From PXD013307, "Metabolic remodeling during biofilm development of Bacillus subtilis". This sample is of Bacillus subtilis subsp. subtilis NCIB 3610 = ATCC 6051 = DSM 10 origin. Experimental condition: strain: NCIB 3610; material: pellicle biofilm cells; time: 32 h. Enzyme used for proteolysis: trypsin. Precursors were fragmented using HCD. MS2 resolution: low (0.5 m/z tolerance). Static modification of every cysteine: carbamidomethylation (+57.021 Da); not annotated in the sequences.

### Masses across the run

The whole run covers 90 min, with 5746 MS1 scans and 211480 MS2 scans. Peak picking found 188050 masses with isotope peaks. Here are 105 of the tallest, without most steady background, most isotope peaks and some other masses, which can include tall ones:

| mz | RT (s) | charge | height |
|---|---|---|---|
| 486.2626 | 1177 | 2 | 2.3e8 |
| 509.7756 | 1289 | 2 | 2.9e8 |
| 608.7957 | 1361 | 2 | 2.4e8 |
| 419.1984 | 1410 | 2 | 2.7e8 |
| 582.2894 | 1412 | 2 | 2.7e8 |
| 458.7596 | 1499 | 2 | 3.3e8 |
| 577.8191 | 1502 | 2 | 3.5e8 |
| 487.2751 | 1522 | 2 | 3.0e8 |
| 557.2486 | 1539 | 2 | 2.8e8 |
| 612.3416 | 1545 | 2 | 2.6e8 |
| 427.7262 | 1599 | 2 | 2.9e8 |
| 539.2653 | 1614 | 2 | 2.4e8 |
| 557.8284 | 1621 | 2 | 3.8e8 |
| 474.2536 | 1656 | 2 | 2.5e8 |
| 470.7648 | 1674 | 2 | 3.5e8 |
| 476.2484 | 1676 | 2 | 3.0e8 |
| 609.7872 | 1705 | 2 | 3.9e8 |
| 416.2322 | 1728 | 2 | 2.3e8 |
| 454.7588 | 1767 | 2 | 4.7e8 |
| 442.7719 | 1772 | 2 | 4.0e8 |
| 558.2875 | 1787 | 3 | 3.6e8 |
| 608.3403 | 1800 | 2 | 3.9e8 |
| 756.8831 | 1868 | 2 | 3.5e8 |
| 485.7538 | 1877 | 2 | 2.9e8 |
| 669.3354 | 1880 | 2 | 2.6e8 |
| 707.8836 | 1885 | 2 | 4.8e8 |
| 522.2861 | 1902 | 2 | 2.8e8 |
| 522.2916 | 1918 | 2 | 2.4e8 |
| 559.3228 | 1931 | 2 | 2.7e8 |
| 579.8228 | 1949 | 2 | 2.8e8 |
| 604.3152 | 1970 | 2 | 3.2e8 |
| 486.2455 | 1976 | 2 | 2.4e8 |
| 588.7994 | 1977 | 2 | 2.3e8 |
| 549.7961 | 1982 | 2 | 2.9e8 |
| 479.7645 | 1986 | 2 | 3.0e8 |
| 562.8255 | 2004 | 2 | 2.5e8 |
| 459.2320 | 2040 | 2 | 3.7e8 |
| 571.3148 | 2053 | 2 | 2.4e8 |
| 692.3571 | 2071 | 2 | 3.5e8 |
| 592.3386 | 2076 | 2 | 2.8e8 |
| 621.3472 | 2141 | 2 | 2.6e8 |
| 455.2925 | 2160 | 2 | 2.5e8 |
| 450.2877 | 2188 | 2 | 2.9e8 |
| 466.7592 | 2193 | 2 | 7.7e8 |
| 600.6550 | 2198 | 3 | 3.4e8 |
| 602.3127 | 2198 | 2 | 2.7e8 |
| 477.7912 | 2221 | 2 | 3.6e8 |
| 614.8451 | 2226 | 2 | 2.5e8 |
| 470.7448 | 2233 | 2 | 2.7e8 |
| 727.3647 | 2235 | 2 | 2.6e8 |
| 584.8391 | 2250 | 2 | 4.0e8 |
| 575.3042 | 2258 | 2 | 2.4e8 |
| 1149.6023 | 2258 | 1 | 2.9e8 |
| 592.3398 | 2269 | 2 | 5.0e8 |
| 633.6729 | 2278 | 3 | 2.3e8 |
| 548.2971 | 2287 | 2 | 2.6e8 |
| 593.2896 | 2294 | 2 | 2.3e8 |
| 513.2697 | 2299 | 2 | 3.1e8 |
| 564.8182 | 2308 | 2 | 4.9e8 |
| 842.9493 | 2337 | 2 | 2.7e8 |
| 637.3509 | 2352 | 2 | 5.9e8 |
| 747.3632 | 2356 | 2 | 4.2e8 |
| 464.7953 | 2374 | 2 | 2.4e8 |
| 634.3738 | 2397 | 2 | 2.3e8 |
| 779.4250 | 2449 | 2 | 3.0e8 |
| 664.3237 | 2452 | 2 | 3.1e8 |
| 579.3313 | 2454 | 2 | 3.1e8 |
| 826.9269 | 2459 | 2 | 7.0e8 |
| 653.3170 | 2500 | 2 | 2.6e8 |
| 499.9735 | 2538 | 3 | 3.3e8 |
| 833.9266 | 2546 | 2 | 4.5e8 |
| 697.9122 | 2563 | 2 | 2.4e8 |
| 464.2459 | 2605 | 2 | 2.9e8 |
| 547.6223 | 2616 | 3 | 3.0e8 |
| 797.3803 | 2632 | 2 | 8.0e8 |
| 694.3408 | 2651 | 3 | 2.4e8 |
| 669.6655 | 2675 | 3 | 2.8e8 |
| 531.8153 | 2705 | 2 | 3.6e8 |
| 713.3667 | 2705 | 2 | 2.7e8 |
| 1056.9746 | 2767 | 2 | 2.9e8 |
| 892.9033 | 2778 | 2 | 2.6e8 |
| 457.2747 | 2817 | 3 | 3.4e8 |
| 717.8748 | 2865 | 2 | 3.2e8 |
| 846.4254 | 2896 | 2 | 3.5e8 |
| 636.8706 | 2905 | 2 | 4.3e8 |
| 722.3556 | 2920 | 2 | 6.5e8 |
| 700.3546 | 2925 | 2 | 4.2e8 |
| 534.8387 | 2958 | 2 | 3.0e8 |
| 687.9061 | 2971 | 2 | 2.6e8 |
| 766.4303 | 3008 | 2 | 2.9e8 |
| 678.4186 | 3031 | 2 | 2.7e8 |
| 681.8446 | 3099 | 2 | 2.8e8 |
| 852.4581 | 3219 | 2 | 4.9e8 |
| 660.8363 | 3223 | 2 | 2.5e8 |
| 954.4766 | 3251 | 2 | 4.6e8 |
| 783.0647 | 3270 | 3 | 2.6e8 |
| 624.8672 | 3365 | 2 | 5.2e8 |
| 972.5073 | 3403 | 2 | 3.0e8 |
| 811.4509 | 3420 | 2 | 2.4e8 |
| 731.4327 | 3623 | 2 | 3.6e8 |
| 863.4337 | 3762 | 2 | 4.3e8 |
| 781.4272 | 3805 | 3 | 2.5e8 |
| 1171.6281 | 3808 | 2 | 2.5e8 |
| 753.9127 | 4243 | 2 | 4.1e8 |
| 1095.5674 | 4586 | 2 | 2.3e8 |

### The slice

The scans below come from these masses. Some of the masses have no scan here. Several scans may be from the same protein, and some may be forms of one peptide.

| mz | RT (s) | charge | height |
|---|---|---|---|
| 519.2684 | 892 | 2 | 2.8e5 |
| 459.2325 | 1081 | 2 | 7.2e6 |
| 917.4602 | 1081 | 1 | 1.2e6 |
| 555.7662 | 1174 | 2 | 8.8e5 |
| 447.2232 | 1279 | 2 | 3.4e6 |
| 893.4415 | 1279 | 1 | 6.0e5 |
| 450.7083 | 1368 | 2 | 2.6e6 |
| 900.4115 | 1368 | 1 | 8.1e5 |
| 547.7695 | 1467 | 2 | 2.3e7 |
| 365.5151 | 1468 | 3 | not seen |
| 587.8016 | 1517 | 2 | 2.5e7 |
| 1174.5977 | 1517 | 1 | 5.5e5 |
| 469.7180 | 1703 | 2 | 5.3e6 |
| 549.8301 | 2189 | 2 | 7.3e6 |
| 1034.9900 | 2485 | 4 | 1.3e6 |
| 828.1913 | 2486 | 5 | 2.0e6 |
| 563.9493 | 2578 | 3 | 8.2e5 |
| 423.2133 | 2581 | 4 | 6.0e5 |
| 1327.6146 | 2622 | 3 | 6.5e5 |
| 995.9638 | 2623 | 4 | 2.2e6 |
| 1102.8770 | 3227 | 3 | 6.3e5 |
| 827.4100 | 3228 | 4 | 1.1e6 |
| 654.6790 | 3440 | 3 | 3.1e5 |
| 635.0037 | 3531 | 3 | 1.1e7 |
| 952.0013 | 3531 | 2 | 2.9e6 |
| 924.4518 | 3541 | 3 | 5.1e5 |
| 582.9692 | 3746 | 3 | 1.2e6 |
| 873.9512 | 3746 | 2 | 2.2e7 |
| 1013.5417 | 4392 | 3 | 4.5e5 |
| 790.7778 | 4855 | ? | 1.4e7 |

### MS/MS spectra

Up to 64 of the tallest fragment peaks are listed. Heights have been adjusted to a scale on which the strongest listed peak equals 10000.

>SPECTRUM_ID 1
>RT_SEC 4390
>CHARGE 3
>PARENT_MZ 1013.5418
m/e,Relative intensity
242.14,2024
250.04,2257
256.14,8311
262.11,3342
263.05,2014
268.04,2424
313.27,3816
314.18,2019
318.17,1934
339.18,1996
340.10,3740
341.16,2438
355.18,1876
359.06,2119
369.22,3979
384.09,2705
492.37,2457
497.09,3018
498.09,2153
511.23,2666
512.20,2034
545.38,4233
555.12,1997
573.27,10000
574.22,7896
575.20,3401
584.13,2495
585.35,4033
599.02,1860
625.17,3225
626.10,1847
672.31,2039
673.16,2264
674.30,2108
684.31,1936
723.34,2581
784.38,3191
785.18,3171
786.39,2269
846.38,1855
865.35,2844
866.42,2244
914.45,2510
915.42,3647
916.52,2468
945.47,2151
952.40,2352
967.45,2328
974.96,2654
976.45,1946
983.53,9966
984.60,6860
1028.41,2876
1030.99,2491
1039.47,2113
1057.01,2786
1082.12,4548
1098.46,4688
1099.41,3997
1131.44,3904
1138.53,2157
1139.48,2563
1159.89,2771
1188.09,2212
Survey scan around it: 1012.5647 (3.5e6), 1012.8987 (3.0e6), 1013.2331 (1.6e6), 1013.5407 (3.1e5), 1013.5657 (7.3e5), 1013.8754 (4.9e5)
Proposed sequence: ALAIQPELMLFDEPTSALDPELVGEVLK
Confidence in the match: strong, 90%
Explained peaks:
242.14,y2-H2O
256.14,b3
369.22,b4
492.37,y9++
545.38,y5
723.34,b7
784.38,y15++
914.45,b17++
967.45,b9
983.53,y9
984.60,y9 isotope
1028.41,b19++
1098.46,y10
1099.41,y10 isotope

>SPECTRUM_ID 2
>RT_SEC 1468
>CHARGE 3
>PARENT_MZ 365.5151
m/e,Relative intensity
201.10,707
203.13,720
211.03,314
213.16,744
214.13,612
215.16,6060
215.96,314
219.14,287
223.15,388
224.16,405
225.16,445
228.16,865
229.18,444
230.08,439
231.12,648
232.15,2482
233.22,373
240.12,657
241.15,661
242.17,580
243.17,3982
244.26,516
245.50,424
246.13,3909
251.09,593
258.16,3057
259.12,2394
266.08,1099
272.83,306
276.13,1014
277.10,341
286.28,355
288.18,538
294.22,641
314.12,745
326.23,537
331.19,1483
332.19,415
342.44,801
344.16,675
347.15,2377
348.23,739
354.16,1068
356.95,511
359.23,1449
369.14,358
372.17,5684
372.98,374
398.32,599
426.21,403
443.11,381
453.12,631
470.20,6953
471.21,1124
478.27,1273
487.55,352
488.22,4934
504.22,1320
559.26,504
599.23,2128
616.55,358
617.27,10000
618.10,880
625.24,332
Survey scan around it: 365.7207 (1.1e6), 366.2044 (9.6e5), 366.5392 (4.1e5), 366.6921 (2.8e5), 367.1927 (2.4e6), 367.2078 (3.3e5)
Proposed sequence: RTPDFMAEK
Confidence in the match: very strong, 98%
Explained peaks:
258.16,b2
276.13,y2
347.15,y3
470.20,b4 or y8++
478.27,y4
599.23,b5-H2O
617.27,b5
618.10,b5 isotope
625.24,y5

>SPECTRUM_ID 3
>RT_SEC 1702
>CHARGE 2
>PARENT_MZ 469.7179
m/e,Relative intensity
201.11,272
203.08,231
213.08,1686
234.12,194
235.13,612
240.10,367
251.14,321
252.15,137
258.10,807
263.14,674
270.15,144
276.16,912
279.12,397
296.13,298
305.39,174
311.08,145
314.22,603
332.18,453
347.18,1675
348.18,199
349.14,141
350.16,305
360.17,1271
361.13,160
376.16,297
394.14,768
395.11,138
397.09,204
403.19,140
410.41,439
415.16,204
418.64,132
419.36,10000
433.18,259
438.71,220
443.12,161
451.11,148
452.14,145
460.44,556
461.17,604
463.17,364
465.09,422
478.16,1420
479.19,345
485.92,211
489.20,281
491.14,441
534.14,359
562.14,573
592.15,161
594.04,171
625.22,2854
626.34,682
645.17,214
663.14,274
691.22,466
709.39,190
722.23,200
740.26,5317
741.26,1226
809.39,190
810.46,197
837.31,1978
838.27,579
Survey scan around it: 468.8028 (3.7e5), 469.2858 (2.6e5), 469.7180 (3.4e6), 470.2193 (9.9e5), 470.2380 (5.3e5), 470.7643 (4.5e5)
Compared with scan 2, this peptide measures about 156.10 Da lighter. Shared peaks include scan 2's y2, y3, y4 and y5.
Proposed sequence: TPDFMAEK
Confidence in the match: very strong, 99%
Explained peaks:
258.10,y2-H2O
276.16,y2
296.13,b3-H2O
314.22,b3
347.18,y3
419.36,y7++
433.18,a4
478.16,y4
479.19,y4 isotope
625.22,y5
626.34,y5 isotope
645.17,b6-H2O
663.14,b6
740.26,y6
741.26,y6 isotope
837.31,y7
838.27,y7 isotope

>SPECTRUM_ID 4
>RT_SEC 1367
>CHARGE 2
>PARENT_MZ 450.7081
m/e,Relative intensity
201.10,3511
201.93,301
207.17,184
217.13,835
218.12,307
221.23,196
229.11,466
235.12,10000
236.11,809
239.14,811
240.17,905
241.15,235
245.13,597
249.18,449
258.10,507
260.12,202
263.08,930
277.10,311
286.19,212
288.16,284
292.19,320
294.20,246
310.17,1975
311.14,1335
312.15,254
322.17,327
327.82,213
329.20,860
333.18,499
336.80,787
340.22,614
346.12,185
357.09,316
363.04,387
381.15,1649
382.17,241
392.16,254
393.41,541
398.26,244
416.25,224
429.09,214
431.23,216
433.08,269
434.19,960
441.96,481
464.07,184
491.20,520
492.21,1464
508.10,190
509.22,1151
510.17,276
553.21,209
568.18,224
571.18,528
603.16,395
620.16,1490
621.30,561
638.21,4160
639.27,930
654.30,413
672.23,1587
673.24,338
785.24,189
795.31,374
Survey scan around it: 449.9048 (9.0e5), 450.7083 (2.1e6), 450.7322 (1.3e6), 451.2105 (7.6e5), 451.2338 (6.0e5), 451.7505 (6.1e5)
Proposed sequence: DFEQAYK
Confidence in the match: very strong, 98%
Explained peaks:
235.12,a2
245.13,b2-H2O
263.08,b2
292.19,y2-H2O
310.17,y2
381.15,y3
382.17,y3 isotope
392.16,b3
491.20,y4-H2O
492.21,y4-NH3 or a4
509.22,y4
510.17,y4 isotope
638.21,y5
639.27,y5 isotope

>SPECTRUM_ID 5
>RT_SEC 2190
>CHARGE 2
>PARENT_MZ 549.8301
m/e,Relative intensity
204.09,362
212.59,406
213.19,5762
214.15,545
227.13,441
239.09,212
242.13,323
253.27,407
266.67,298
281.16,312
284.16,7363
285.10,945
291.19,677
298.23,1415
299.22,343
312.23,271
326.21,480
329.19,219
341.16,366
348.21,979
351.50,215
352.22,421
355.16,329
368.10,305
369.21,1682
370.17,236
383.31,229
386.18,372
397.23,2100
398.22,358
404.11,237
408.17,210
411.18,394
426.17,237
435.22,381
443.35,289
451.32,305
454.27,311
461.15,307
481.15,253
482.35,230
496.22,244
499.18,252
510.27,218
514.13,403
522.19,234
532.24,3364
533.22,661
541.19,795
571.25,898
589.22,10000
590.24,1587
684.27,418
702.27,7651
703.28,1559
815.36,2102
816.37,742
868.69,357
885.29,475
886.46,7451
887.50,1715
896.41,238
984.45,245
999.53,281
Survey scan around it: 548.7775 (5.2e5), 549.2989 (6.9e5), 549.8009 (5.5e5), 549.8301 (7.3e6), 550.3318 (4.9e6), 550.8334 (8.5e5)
Proposed sequence: VIAILGPSGSGK
Confidence in the match: very strong, 99%
Explained peaks:
204.09,y2
213.19,b2
284.16,b3
291.19,y3
348.21,y4
369.21,a4
397.23,b4
398.22,b4 isotope
408.17,y9++
435.22,y5
510.27,b5
514.13,y6-H2O
532.24,y6
533.22,y6 isotope
571.25,y7-H2O
589.22,y7
590.24,y7 isotope
684.27,y8-H2O
702.27,y8
703.28,y8 isotope
815.36,y9
816.37,y9 isotope
886.46,y10
887.50,y10 isotope
999.53,y11

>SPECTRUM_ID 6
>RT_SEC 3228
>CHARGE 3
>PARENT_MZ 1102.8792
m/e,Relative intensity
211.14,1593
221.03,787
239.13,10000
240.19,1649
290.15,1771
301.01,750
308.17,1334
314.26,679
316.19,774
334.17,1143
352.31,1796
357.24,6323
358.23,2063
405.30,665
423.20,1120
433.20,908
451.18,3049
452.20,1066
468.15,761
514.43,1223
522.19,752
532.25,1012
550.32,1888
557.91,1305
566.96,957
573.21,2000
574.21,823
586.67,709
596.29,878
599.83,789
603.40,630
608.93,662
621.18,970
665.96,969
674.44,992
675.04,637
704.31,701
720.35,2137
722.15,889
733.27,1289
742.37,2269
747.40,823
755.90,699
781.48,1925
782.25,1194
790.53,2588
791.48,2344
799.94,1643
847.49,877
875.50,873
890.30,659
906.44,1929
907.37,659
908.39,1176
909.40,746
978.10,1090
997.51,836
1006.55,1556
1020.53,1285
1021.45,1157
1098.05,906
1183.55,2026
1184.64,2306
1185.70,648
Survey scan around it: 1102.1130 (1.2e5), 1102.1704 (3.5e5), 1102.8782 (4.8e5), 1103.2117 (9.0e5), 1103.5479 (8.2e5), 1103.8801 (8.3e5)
Proposed sequence: HTLVVATADHSTGGYSIGADGIYNWFSEPIK
Confidence in the match: very strong, 99%
Explained peaks:
211.14,a2
221.03,b2-H2O
239.13,b2
334.17,b3-H2O
352.31,b3
357.24,y3
358.23,y3 isotope
433.20,b4-H2O
451.18,b4
452.20,b4 isotope
532.25,b5-H2O
550.32,b5
566.96,b11++
573.21,y5
574.21,y5 isotope
603.40,b6-H2O
674.44,b14++
704.31,b7-H2O
720.35,y6
755.90,b15++
790.53,b16-H2O++
875.50,b18-H2O++
906.44,y7
907.37,y7 isotope
908.39,b9
909.40,b9 isotope
1020.53,y8
1183.55,y9

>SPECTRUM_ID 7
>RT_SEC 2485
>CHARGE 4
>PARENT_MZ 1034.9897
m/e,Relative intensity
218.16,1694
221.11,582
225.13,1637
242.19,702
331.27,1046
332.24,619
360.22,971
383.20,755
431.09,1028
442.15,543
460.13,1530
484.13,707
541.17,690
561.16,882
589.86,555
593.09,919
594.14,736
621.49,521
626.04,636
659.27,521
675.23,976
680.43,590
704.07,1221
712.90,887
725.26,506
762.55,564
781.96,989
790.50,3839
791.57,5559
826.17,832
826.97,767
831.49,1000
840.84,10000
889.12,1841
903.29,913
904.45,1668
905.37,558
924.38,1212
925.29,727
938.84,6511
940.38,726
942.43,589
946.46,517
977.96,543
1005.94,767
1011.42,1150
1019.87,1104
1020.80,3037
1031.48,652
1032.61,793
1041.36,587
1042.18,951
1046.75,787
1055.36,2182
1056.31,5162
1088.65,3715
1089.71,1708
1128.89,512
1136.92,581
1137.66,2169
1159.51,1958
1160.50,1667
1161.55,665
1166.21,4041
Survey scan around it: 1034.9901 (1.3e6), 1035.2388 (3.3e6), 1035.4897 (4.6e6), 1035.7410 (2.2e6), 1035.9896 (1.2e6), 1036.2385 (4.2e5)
Proposed sequence: RSHTGWTTGGHTGEDVPVYAYGPSSETFAGQIDNTEIAK
Confidence in the match: very strong, 99%
Explained peaks:
218.16,y2
331.27,y3
460.13,y4
561.16,y5
589.86,b11++
675.23,y6
725.26,b6
790.50,y7
826.17,b7
840.84,b16++
889.12,b17++
903.29,y8
904.45,y17++
938.84,b18++
1019.87,b19++
1031.48,y9
1055.36,b20++
1088.65,y10
1089.71,y10 isotope
1159.51,y11
1160.50,y11 isotope

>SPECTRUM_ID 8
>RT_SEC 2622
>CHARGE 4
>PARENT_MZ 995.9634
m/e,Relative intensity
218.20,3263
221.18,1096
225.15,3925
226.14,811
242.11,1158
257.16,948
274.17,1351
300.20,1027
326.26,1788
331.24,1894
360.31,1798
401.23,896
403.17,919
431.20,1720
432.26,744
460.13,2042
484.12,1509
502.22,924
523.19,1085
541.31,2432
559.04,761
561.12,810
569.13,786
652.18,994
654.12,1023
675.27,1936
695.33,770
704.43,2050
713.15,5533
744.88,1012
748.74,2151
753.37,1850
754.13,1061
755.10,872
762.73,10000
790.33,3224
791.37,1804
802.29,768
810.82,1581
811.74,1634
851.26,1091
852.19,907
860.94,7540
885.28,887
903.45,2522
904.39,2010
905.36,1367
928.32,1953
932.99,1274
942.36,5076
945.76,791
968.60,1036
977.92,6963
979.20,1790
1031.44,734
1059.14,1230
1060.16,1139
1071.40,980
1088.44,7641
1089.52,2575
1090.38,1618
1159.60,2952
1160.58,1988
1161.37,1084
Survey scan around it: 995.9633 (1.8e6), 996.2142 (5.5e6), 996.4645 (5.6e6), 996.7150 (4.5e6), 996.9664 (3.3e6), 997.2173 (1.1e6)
Against scan 7, the neutral mass is about 156.11 Da lighter. Recurring here: scan 7's y4, y5, y6, y7, y8, y9, y10 and y11. Shifted by that mass, divided by the ion's charge: that scan's b6 to 569.13 (b5 here), b16++ to 762.73 (b15++ here), b17++ to 810.82 (b16++ here).
Proposed sequence: SHTGWTTGGHTGEDVPVYAYGPSSETFAGQIDNTEIAK
Confidence in the match: very strong, 99%
Explained peaks:
218.20,y2
225.15,b2
326.26,b3
331.24,y3
460.13,y4
561.12,y5
569.13,b5
652.18,b6-H2O or b19+++
675.27,y6
695.33,y13-H2O++
704.43,y13++
713.15,b14++
753.37,b7-H2O or b15-H2O++
762.73,b15++
790.33,y7
791.37,y7 isotope
810.82,b16++
885.28,b9
903.45,y8
932.99,y18++ or b18-H2O++
942.36,b18++
968.60,b19-H2O++
977.92,b19++
1031.44,y9
1059.14,b20++
1088.44,y10
1089.52,y10 isotope
1159.60,y11
1160.58,y11 isotope

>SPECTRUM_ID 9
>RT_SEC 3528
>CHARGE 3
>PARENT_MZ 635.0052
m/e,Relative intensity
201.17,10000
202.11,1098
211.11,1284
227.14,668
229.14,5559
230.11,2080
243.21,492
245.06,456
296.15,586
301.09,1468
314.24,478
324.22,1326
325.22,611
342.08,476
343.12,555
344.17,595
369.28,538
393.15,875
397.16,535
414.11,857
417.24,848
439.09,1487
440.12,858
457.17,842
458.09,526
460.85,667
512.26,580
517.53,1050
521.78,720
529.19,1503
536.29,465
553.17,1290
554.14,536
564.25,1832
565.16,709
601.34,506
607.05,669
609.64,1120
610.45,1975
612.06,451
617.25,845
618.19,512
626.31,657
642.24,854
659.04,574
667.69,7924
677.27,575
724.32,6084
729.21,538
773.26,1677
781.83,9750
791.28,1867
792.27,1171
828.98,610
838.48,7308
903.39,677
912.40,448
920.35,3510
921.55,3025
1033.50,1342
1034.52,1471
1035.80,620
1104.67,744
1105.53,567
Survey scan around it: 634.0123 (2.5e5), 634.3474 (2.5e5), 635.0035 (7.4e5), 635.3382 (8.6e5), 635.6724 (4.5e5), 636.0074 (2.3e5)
Proposed sequence: EVLDIDNAIENIFNKR
Confidence in the match: very strong, 99%
Explained peaks:
201.17,a2
211.11,b2-H2O
229.14,b2
314.24,a3
324.22,b3-H2O
342.08,b3
417.24,y3
439.09,b4-H2O
457.17,b4
460.85,y7++
517.53,y8++
564.25,y4
565.16,y4 isotope
609.64,y10++
667.69,y11++
677.27,y5
724.32,y12++
773.26,y6-H2O or y13-NH3++
781.83,y13++
791.28,y6
792.27,y6 isotope
903.39,y7-NH3
920.35,y7
1033.50,y8
1104.67,y9
1105.53,y9 isotope

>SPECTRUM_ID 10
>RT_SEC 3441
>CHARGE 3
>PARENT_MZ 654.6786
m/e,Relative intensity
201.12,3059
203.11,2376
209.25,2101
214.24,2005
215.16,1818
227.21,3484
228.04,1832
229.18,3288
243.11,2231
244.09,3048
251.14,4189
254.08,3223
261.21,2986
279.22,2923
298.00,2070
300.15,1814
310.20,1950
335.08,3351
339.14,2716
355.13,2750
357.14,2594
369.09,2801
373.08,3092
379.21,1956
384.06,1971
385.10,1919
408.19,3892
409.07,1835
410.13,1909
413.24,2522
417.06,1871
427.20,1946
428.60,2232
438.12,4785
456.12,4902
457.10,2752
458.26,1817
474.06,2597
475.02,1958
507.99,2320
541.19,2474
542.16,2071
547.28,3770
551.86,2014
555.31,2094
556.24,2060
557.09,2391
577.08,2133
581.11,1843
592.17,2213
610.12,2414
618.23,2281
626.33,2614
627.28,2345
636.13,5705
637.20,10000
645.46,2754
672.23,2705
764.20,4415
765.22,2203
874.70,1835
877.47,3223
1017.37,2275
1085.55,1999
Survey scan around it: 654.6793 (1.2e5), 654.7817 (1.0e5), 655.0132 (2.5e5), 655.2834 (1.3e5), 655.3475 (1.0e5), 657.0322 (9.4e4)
Proposed sequence: SKEVLDIDNAIENIFNK
Confidence in the match: strong, 90%
Explained peaks:
243.11,y2-H2O
261.21,y2
279.22,b5++
408.19,y3
427.20,b4-NH3
507.99,b9++
618.23,y5-NH3
672.23,b6
764.20,y6
765.22,y6 isotope
877.47,y7
1085.55,b10

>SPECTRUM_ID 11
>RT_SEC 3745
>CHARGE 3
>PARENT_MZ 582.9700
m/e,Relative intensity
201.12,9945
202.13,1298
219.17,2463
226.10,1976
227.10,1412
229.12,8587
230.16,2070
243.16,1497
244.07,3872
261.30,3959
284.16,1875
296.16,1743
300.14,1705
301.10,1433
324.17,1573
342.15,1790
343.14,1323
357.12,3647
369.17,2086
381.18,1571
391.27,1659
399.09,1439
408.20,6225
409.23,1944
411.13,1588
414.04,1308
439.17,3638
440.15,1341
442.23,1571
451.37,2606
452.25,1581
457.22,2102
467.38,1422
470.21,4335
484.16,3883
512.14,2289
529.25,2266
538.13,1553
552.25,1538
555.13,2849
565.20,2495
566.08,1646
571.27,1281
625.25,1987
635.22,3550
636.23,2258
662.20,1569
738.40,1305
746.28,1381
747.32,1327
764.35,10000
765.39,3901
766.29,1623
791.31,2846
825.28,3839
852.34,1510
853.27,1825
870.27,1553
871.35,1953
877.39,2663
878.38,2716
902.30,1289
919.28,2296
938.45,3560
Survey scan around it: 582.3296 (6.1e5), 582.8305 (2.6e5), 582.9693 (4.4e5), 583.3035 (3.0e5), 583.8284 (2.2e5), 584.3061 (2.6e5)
Against scan 9, the neutral mass is about 156.11 Da lighter. Recurring here: that scan's b2, b3 and b4. Moved by the same mass: scan 9's y4 to 408.20 (y3 here), y6 to 635.22 (y5 here), y7 to 764.35 (y6 here), y8 to 877.39 (y7 here).
Proposed sequence: EVLDIDNAIENIFNK
Confidence in the match: very strong, 99%
Explained peaks:
201.12,a2
229.12,b2
243.16,y2-H2O
244.07,y2-NH3
261.30,y4++ or y2
324.17,b3-H2O
342.15,b3
408.20,y3
409.23,y3 isotope
439.17,y7++ or b4-H2O
457.22,b4
552.25,b5-H2O
635.22,y5
764.35,y6
765.39,y6 isotope
852.34,b8-H2O
877.39,y7

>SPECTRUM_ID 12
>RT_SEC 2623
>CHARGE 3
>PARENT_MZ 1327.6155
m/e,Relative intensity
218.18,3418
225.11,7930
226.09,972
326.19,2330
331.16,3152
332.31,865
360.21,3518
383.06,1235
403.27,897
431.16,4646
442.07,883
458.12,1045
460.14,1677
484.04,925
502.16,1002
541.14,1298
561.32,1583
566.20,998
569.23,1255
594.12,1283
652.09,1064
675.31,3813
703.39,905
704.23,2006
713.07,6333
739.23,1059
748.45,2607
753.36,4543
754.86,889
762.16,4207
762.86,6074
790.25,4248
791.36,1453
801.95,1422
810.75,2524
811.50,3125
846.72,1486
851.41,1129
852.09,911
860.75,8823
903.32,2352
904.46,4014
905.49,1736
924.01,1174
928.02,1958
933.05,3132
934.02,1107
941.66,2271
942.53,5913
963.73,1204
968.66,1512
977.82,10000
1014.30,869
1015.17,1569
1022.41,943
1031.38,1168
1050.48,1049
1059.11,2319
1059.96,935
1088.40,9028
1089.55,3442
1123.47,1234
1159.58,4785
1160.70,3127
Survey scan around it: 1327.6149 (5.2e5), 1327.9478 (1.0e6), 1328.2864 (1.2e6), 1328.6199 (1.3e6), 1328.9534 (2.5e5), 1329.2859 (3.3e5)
Same neutral mass as scan 8, at another charge and at about the same time. Recurring here: that scan's y4, y5, y6, y7, y8, y9, y10 and y11.
Proposed sequence: SHTGWTTGGHTGEDVPVYAYGPSSETFAGQIDNTEIAK
Confidence in the match: very strong, 99%
Explained peaks:
218.18,y2
225.11,b2
326.19,b3
331.16,y3
383.06,b4
460.14,y4
561.32,y5
569.23,b5
652.09,b19+++ or b6-H2O
675.31,y6
713.07,b14++
762.16,b15++
790.25,y7
791.36,y7 isotope
810.75,b16++
860.75,b17++
903.32,y8
904.46,y17++
941.66,b27+++ or b18++
968.66,b19-H2O++
977.82,b19++
1022.41,b10
1031.38,y9
1059.11,b20++
1088.40,y10
1089.55,y10 isotope
1123.47,b11
1159.58,y11
1160.70,y11 isotope

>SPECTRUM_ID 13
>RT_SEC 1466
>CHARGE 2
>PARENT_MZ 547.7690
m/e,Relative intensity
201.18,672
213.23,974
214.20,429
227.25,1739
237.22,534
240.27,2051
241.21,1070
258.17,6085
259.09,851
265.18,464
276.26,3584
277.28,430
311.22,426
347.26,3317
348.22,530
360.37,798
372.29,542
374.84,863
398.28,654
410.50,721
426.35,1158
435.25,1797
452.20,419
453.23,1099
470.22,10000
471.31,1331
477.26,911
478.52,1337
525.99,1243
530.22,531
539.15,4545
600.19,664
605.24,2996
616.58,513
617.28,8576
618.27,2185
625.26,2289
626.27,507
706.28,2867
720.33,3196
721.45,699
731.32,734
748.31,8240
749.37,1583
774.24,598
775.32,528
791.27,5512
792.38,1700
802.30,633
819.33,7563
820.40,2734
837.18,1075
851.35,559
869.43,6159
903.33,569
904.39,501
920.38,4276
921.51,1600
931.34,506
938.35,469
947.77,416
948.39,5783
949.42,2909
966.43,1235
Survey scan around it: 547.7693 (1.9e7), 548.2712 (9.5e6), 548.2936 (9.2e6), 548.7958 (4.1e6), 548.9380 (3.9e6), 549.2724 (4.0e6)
Same neutral mass as scan 2, in a different charge state and at about the same time. The peaks in common include scan 2's b2, b5, y2, y3 and y5.
Proposed sequence: RTPDFMAEK
Confidence in the match: very strong, 99%
Explained peaks:
258.17,b2
276.26,y2
347.26,y3
374.84,b6++
452.20,b4-H2O
453.23,b4-NH3
470.22,b4
471.31,b4 isotope
539.15,parent-H2O++
600.19,b5-NH3
617.28,b5
618.27,b5 isotope
625.26,y5
626.27,y5 isotope
731.32,b6-NH3
748.31,b6
749.37,b6 isotope
802.30,b7-NH3
819.33,b7
820.40,b7 isotope
931.34,b8-NH3
938.35,y8
948.39,b8
949.42,b8 isotope

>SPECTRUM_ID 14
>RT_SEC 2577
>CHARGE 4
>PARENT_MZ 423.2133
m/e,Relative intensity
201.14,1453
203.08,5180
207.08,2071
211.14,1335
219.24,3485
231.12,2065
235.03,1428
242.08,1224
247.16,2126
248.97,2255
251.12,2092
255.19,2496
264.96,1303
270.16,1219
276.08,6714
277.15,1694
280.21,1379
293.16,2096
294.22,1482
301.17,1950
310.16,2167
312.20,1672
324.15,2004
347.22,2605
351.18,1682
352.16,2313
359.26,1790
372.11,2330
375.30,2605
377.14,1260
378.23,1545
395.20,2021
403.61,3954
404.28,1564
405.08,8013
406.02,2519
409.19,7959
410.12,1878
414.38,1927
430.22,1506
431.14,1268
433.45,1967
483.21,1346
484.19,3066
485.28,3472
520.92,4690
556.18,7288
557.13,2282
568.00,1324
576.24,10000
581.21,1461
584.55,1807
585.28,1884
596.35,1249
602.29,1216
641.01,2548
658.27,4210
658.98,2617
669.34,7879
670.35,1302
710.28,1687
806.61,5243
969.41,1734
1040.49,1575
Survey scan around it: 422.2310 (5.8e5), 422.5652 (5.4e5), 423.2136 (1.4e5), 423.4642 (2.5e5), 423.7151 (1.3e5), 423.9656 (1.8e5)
Proposed sequence: SGMVFQAYHLFPHR
Confidence in the match: very strong, 99%
Explained peaks:
276.08,b3
312.20,y2
375.30,b4
403.61,y6++
409.19,y3
410.12,y3 isotope
485.28,y7++
520.92,y8++
556.18,y4
557.13,y4 isotope
568.00,b10++
658.27,y10++
669.34,y5
670.35,y5 isotope
806.61,y6
969.41,y7
1040.49,y8

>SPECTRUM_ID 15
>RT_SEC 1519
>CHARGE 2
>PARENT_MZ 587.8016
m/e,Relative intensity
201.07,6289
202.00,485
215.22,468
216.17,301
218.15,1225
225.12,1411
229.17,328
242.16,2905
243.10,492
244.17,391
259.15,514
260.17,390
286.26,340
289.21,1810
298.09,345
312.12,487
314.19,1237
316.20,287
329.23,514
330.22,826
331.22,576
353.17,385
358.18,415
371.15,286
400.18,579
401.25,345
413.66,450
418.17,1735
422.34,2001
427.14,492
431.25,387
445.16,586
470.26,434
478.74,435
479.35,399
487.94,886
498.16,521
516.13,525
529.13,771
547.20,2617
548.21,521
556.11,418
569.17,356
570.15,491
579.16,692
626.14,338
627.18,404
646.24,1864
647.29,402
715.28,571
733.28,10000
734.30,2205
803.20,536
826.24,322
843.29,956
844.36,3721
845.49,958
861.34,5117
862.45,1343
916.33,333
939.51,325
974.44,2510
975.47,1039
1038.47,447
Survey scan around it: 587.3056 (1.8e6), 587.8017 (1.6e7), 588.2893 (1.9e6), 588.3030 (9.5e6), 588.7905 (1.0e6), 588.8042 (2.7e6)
Proposed sequence: AEIQSVEEAAK
Confidence in the match: very strong, 99%
Explained peaks:
201.07,b2
218.15,y2
289.21,y3
314.19,b3
400.18,y4-H2O
418.17,y4
422.34,y8-H2O++
431.25,y8++
487.94,y9++
547.20,y5
548.21,y5 isotope
646.24,y6
647.29,y6 isotope
715.28,y7-H2O
733.28,y7
734.30,y7 isotope
843.29,y8-H2O
844.36,y8-NH3
845.49,y8-NH3 isotope
861.34,y8
862.45,y8 isotope
974.44,y9
975.47,y9 isotope

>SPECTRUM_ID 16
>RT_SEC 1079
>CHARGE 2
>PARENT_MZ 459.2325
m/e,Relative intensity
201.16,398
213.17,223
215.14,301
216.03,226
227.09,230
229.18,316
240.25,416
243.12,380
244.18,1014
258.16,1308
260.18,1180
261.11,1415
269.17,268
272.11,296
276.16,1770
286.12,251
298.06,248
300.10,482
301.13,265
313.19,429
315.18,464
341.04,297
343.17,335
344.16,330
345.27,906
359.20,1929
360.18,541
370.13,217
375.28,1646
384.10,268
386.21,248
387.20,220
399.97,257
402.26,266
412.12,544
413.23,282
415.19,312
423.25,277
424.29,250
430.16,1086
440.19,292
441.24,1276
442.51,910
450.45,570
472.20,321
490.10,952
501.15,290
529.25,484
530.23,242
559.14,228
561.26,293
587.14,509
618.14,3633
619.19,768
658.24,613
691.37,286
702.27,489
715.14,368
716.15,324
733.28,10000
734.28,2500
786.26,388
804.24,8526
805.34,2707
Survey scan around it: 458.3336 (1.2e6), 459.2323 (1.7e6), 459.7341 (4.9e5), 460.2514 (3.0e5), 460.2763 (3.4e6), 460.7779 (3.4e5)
Proposed sequence: IADGADVEK
Confidence in the match: very strong, 99%
Explained peaks:
258.16,y2-H2O
276.16,y2
300.10,b3
375.28,y3
472.20,y4-H2O
490.10,y4
561.26,y5
618.14,y6
619.19,y6 isotope
733.28,y7
734.28,y7 isotope
786.26,y8-H2O
804.24,y8
805.34,y8 isotope

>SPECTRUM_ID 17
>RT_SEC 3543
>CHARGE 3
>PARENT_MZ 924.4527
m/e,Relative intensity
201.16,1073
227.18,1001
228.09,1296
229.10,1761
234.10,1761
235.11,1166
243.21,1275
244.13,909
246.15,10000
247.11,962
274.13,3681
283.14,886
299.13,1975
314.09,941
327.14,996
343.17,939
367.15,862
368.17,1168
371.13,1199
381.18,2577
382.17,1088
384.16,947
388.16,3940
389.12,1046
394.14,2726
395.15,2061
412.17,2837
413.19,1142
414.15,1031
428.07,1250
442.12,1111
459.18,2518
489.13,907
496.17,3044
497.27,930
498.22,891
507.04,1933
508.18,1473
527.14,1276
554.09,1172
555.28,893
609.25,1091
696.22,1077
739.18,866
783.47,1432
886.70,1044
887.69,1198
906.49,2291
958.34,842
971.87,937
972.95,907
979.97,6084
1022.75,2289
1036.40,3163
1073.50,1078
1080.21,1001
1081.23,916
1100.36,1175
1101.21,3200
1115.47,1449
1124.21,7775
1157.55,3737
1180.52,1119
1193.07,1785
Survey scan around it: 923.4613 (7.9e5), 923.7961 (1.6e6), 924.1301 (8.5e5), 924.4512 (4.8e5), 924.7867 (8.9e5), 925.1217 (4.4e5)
Proposed sequence: CLNALEIPNRGELAFDDFSIDFSK
Confidence in the match: very strong, 99%
Explained peaks:
234.10,y2
246.15,a2
274.13,b2
371.13,b3-NH3
381.18,y3
388.16,b3
389.12,b3 isotope
442.12,b4-NH3
459.18,b4
496.17,y4
497.27,y4 isotope
609.25,y5
696.22,y6
958.34,y8
979.97,y17++
1036.40,y18++
1073.50,y9
1157.55,y20++
1193.07,y21++

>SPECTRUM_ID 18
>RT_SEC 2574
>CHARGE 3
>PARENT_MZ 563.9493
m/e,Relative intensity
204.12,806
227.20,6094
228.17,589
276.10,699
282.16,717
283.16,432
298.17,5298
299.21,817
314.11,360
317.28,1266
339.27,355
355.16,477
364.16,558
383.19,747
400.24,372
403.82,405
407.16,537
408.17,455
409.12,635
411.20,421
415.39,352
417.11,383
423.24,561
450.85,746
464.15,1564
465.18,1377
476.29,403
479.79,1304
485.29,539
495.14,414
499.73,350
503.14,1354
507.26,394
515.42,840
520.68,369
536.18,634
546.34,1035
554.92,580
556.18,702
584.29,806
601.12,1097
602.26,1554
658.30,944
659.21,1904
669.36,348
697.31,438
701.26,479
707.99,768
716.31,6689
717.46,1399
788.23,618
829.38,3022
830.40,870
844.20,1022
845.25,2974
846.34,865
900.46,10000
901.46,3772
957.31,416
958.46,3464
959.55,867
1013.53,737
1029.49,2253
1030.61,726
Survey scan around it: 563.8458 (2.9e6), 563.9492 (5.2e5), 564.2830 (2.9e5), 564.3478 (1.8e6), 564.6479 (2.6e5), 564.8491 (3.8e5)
The same neutral mass as scan 14, in a different charge state and at about the same time. The peaks in common include that scan's b3, y3, y4, y5, y7++, y8++ and y10++.
Proposed sequence: SGMVFQAYHLFPHR
Confidence in the match: strong, 90%
Explained peaks:
276.10,b3
409.12,y3
485.29,y7++
520.68,y8++
556.18,y4
658.30,y10++
669.36,y5
707.99,y11++

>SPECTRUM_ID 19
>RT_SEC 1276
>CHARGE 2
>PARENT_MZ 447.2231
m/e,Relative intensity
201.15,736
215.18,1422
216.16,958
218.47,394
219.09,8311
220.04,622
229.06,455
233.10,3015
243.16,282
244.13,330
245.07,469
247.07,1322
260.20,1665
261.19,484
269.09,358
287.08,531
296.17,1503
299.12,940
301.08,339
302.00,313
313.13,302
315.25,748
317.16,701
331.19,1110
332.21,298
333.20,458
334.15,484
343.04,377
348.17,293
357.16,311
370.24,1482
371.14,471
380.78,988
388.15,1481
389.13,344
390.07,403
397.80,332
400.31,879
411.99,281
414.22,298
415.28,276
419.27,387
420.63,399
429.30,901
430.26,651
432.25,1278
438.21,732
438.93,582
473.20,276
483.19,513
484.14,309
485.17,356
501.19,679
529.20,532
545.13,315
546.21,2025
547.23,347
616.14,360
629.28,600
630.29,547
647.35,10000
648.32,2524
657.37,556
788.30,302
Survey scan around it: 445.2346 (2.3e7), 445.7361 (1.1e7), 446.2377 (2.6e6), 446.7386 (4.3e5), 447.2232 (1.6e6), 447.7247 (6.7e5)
Proposed sequence: DMTNTAIK
Confidence in the match: very strong, 99%
Explained peaks:
219.09,a2
229.06,b2-H2O
243.16,y2-NH3
247.07,b2
260.20,y2
331.19,y3
348.17,b3
380.78,y7-H2O++
414.22,y4-H2O
432.25,y4
545.13,b5-H2O
546.21,y5 or b5-NH3
616.14,b6-H2O
647.35,y6
648.32,y6 isotope

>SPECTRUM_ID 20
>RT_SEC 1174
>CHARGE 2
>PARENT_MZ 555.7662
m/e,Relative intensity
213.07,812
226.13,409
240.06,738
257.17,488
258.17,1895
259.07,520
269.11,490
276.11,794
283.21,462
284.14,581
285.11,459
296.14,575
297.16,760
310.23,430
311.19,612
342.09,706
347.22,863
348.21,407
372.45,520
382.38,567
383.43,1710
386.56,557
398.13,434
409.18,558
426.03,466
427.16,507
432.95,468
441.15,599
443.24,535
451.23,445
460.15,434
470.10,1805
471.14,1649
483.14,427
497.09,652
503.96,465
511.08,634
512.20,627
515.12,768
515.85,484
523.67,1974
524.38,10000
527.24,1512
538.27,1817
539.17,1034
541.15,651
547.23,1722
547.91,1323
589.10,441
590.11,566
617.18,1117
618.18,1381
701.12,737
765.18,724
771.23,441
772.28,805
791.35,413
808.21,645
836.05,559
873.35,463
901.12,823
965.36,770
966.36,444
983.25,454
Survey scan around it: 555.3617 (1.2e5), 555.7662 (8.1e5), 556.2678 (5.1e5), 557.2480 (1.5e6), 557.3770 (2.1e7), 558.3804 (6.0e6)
Compared with scan 2, the neutral mass is about 15.99 Da heavier. Shared peaks include scan 2's b2, b5, y2 and y3.
Proposed sequence: RTPDFM(ox)AEK
Confidence in the match: very strong, 98%
Explained peaks:
240.06,b2-H2O
258.17,b2
276.11,y2
347.22,y3
470.10,b4
617.18,b5

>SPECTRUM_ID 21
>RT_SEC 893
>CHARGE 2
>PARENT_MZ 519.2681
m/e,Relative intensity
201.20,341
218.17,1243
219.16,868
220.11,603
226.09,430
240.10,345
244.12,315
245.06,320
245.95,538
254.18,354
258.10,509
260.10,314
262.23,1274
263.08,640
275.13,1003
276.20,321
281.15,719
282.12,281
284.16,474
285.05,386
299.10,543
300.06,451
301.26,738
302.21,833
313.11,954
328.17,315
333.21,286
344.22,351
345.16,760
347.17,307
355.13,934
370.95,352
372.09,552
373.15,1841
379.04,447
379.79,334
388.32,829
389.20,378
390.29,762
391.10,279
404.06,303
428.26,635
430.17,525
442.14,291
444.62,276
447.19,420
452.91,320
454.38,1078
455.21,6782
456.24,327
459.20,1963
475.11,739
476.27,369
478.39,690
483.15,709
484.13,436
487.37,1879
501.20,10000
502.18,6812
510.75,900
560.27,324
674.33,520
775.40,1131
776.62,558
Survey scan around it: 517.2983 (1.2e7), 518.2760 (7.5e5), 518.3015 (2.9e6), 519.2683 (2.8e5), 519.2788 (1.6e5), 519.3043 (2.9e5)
Proposed sequence: DM(ox)TNTAIKK
Confidence in the match: strong, 90%
Explained peaks:
245.06,b2-H2O
275.13,y2
388.32,y3
459.20,y4
560.27,y5
674.33,y6
775.40,y7

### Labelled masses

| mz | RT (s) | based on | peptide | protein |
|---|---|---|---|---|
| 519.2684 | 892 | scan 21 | DM(ox)TNTAIKK | phoB |
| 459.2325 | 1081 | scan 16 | IADGADVEK | phoB |
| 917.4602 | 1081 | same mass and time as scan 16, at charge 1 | IADGADVEK | phoB |
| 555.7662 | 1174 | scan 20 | RTPDFM(ox)AEK | phoB |
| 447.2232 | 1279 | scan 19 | DMTNTAIK | phoB |
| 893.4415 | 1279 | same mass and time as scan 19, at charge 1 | DMTNTAIK | phoB |
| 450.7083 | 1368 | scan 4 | DFEQAYK | phoB (or a close relative) |
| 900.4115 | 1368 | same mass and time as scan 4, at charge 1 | DFEQAYK | phoB (or a close relative) |
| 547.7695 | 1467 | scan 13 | RTPDFMAEK | phoB |
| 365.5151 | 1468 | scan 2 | RTPDFMAEK | phoB |
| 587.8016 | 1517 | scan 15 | AEIQSVEEAAK | phoB |
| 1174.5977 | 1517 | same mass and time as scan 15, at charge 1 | AEIQSVEEAAK | phoB |
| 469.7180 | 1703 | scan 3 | TPDFMAEK | phoB |
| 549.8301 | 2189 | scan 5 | VIAILGPSGSGK | tcyC |
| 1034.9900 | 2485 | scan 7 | RSHTGWTTGGHTGEDVPVYAYGPSSETFAGQIDNTEIAK | phoB |
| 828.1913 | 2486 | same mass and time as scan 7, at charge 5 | RSHTGWTTGGHTGEDVPVYAYGPSSETFAGQIDNTEIAK | phoB |
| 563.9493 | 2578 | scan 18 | SGMVFQAYHLFPHR | tcyC |
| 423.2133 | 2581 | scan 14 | SGMVFQAYHLFPHR | tcyC |
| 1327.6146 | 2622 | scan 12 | SHTGWTTGGHTGEDVPVYAYGPSSETFAGQIDNTEIAK | phoB |
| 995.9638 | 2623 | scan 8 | SHTGWTTGGHTGEDVPVYAYGPSSETFAGQIDNTEIAK | phoB |
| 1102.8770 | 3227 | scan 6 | HTLVVATADHSTGGYSIGADGIYNWFSEPIK | phoB |
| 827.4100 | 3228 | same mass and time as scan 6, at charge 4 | HTLVVATADHSTGGYSIGADGIYNWFSEPIK | phoB |
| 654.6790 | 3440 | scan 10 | SKEVLDIDNAIENIFNK | phoB |
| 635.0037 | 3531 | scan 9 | EVLDIDNAIENIFNKR | phoB |
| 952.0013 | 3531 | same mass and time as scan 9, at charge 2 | EVLDIDNAIENIFNKR | phoB |
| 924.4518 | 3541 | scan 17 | CLNALEIPNRGELAFDDFSIDFSK | tcyC |
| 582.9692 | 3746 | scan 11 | EVLDIDNAIENIFNK | phoB |
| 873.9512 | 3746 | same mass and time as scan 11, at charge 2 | EVLDIDNAIENIFNK | phoB |
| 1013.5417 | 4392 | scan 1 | ALAIQPELMLFDEPTSALDPELVGEVLK | tcyC |
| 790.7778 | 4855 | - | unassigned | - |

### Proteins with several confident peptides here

- Scans 1, 5, 14, 17 and 18: 4 peptides of L-cystine import ATP-binding protein TcyC (tcyC, P39456). These scans cover residues 29-40, 46-69, 83-96 and 154-181 of its 247 residues.
- Scans 2, 3, 4, 6, 7, 8, 9, 10, 11, 12, 13, 15, 16, 19, 20 and 21: 13 peptides of Alkaline phosphatase 3 (phoB, P19405). These scans cover residues 254-262, 297-303, 314-344, 348-365 and 381-447 of its 462 residues. 1 of the peptides could also come from a close relative.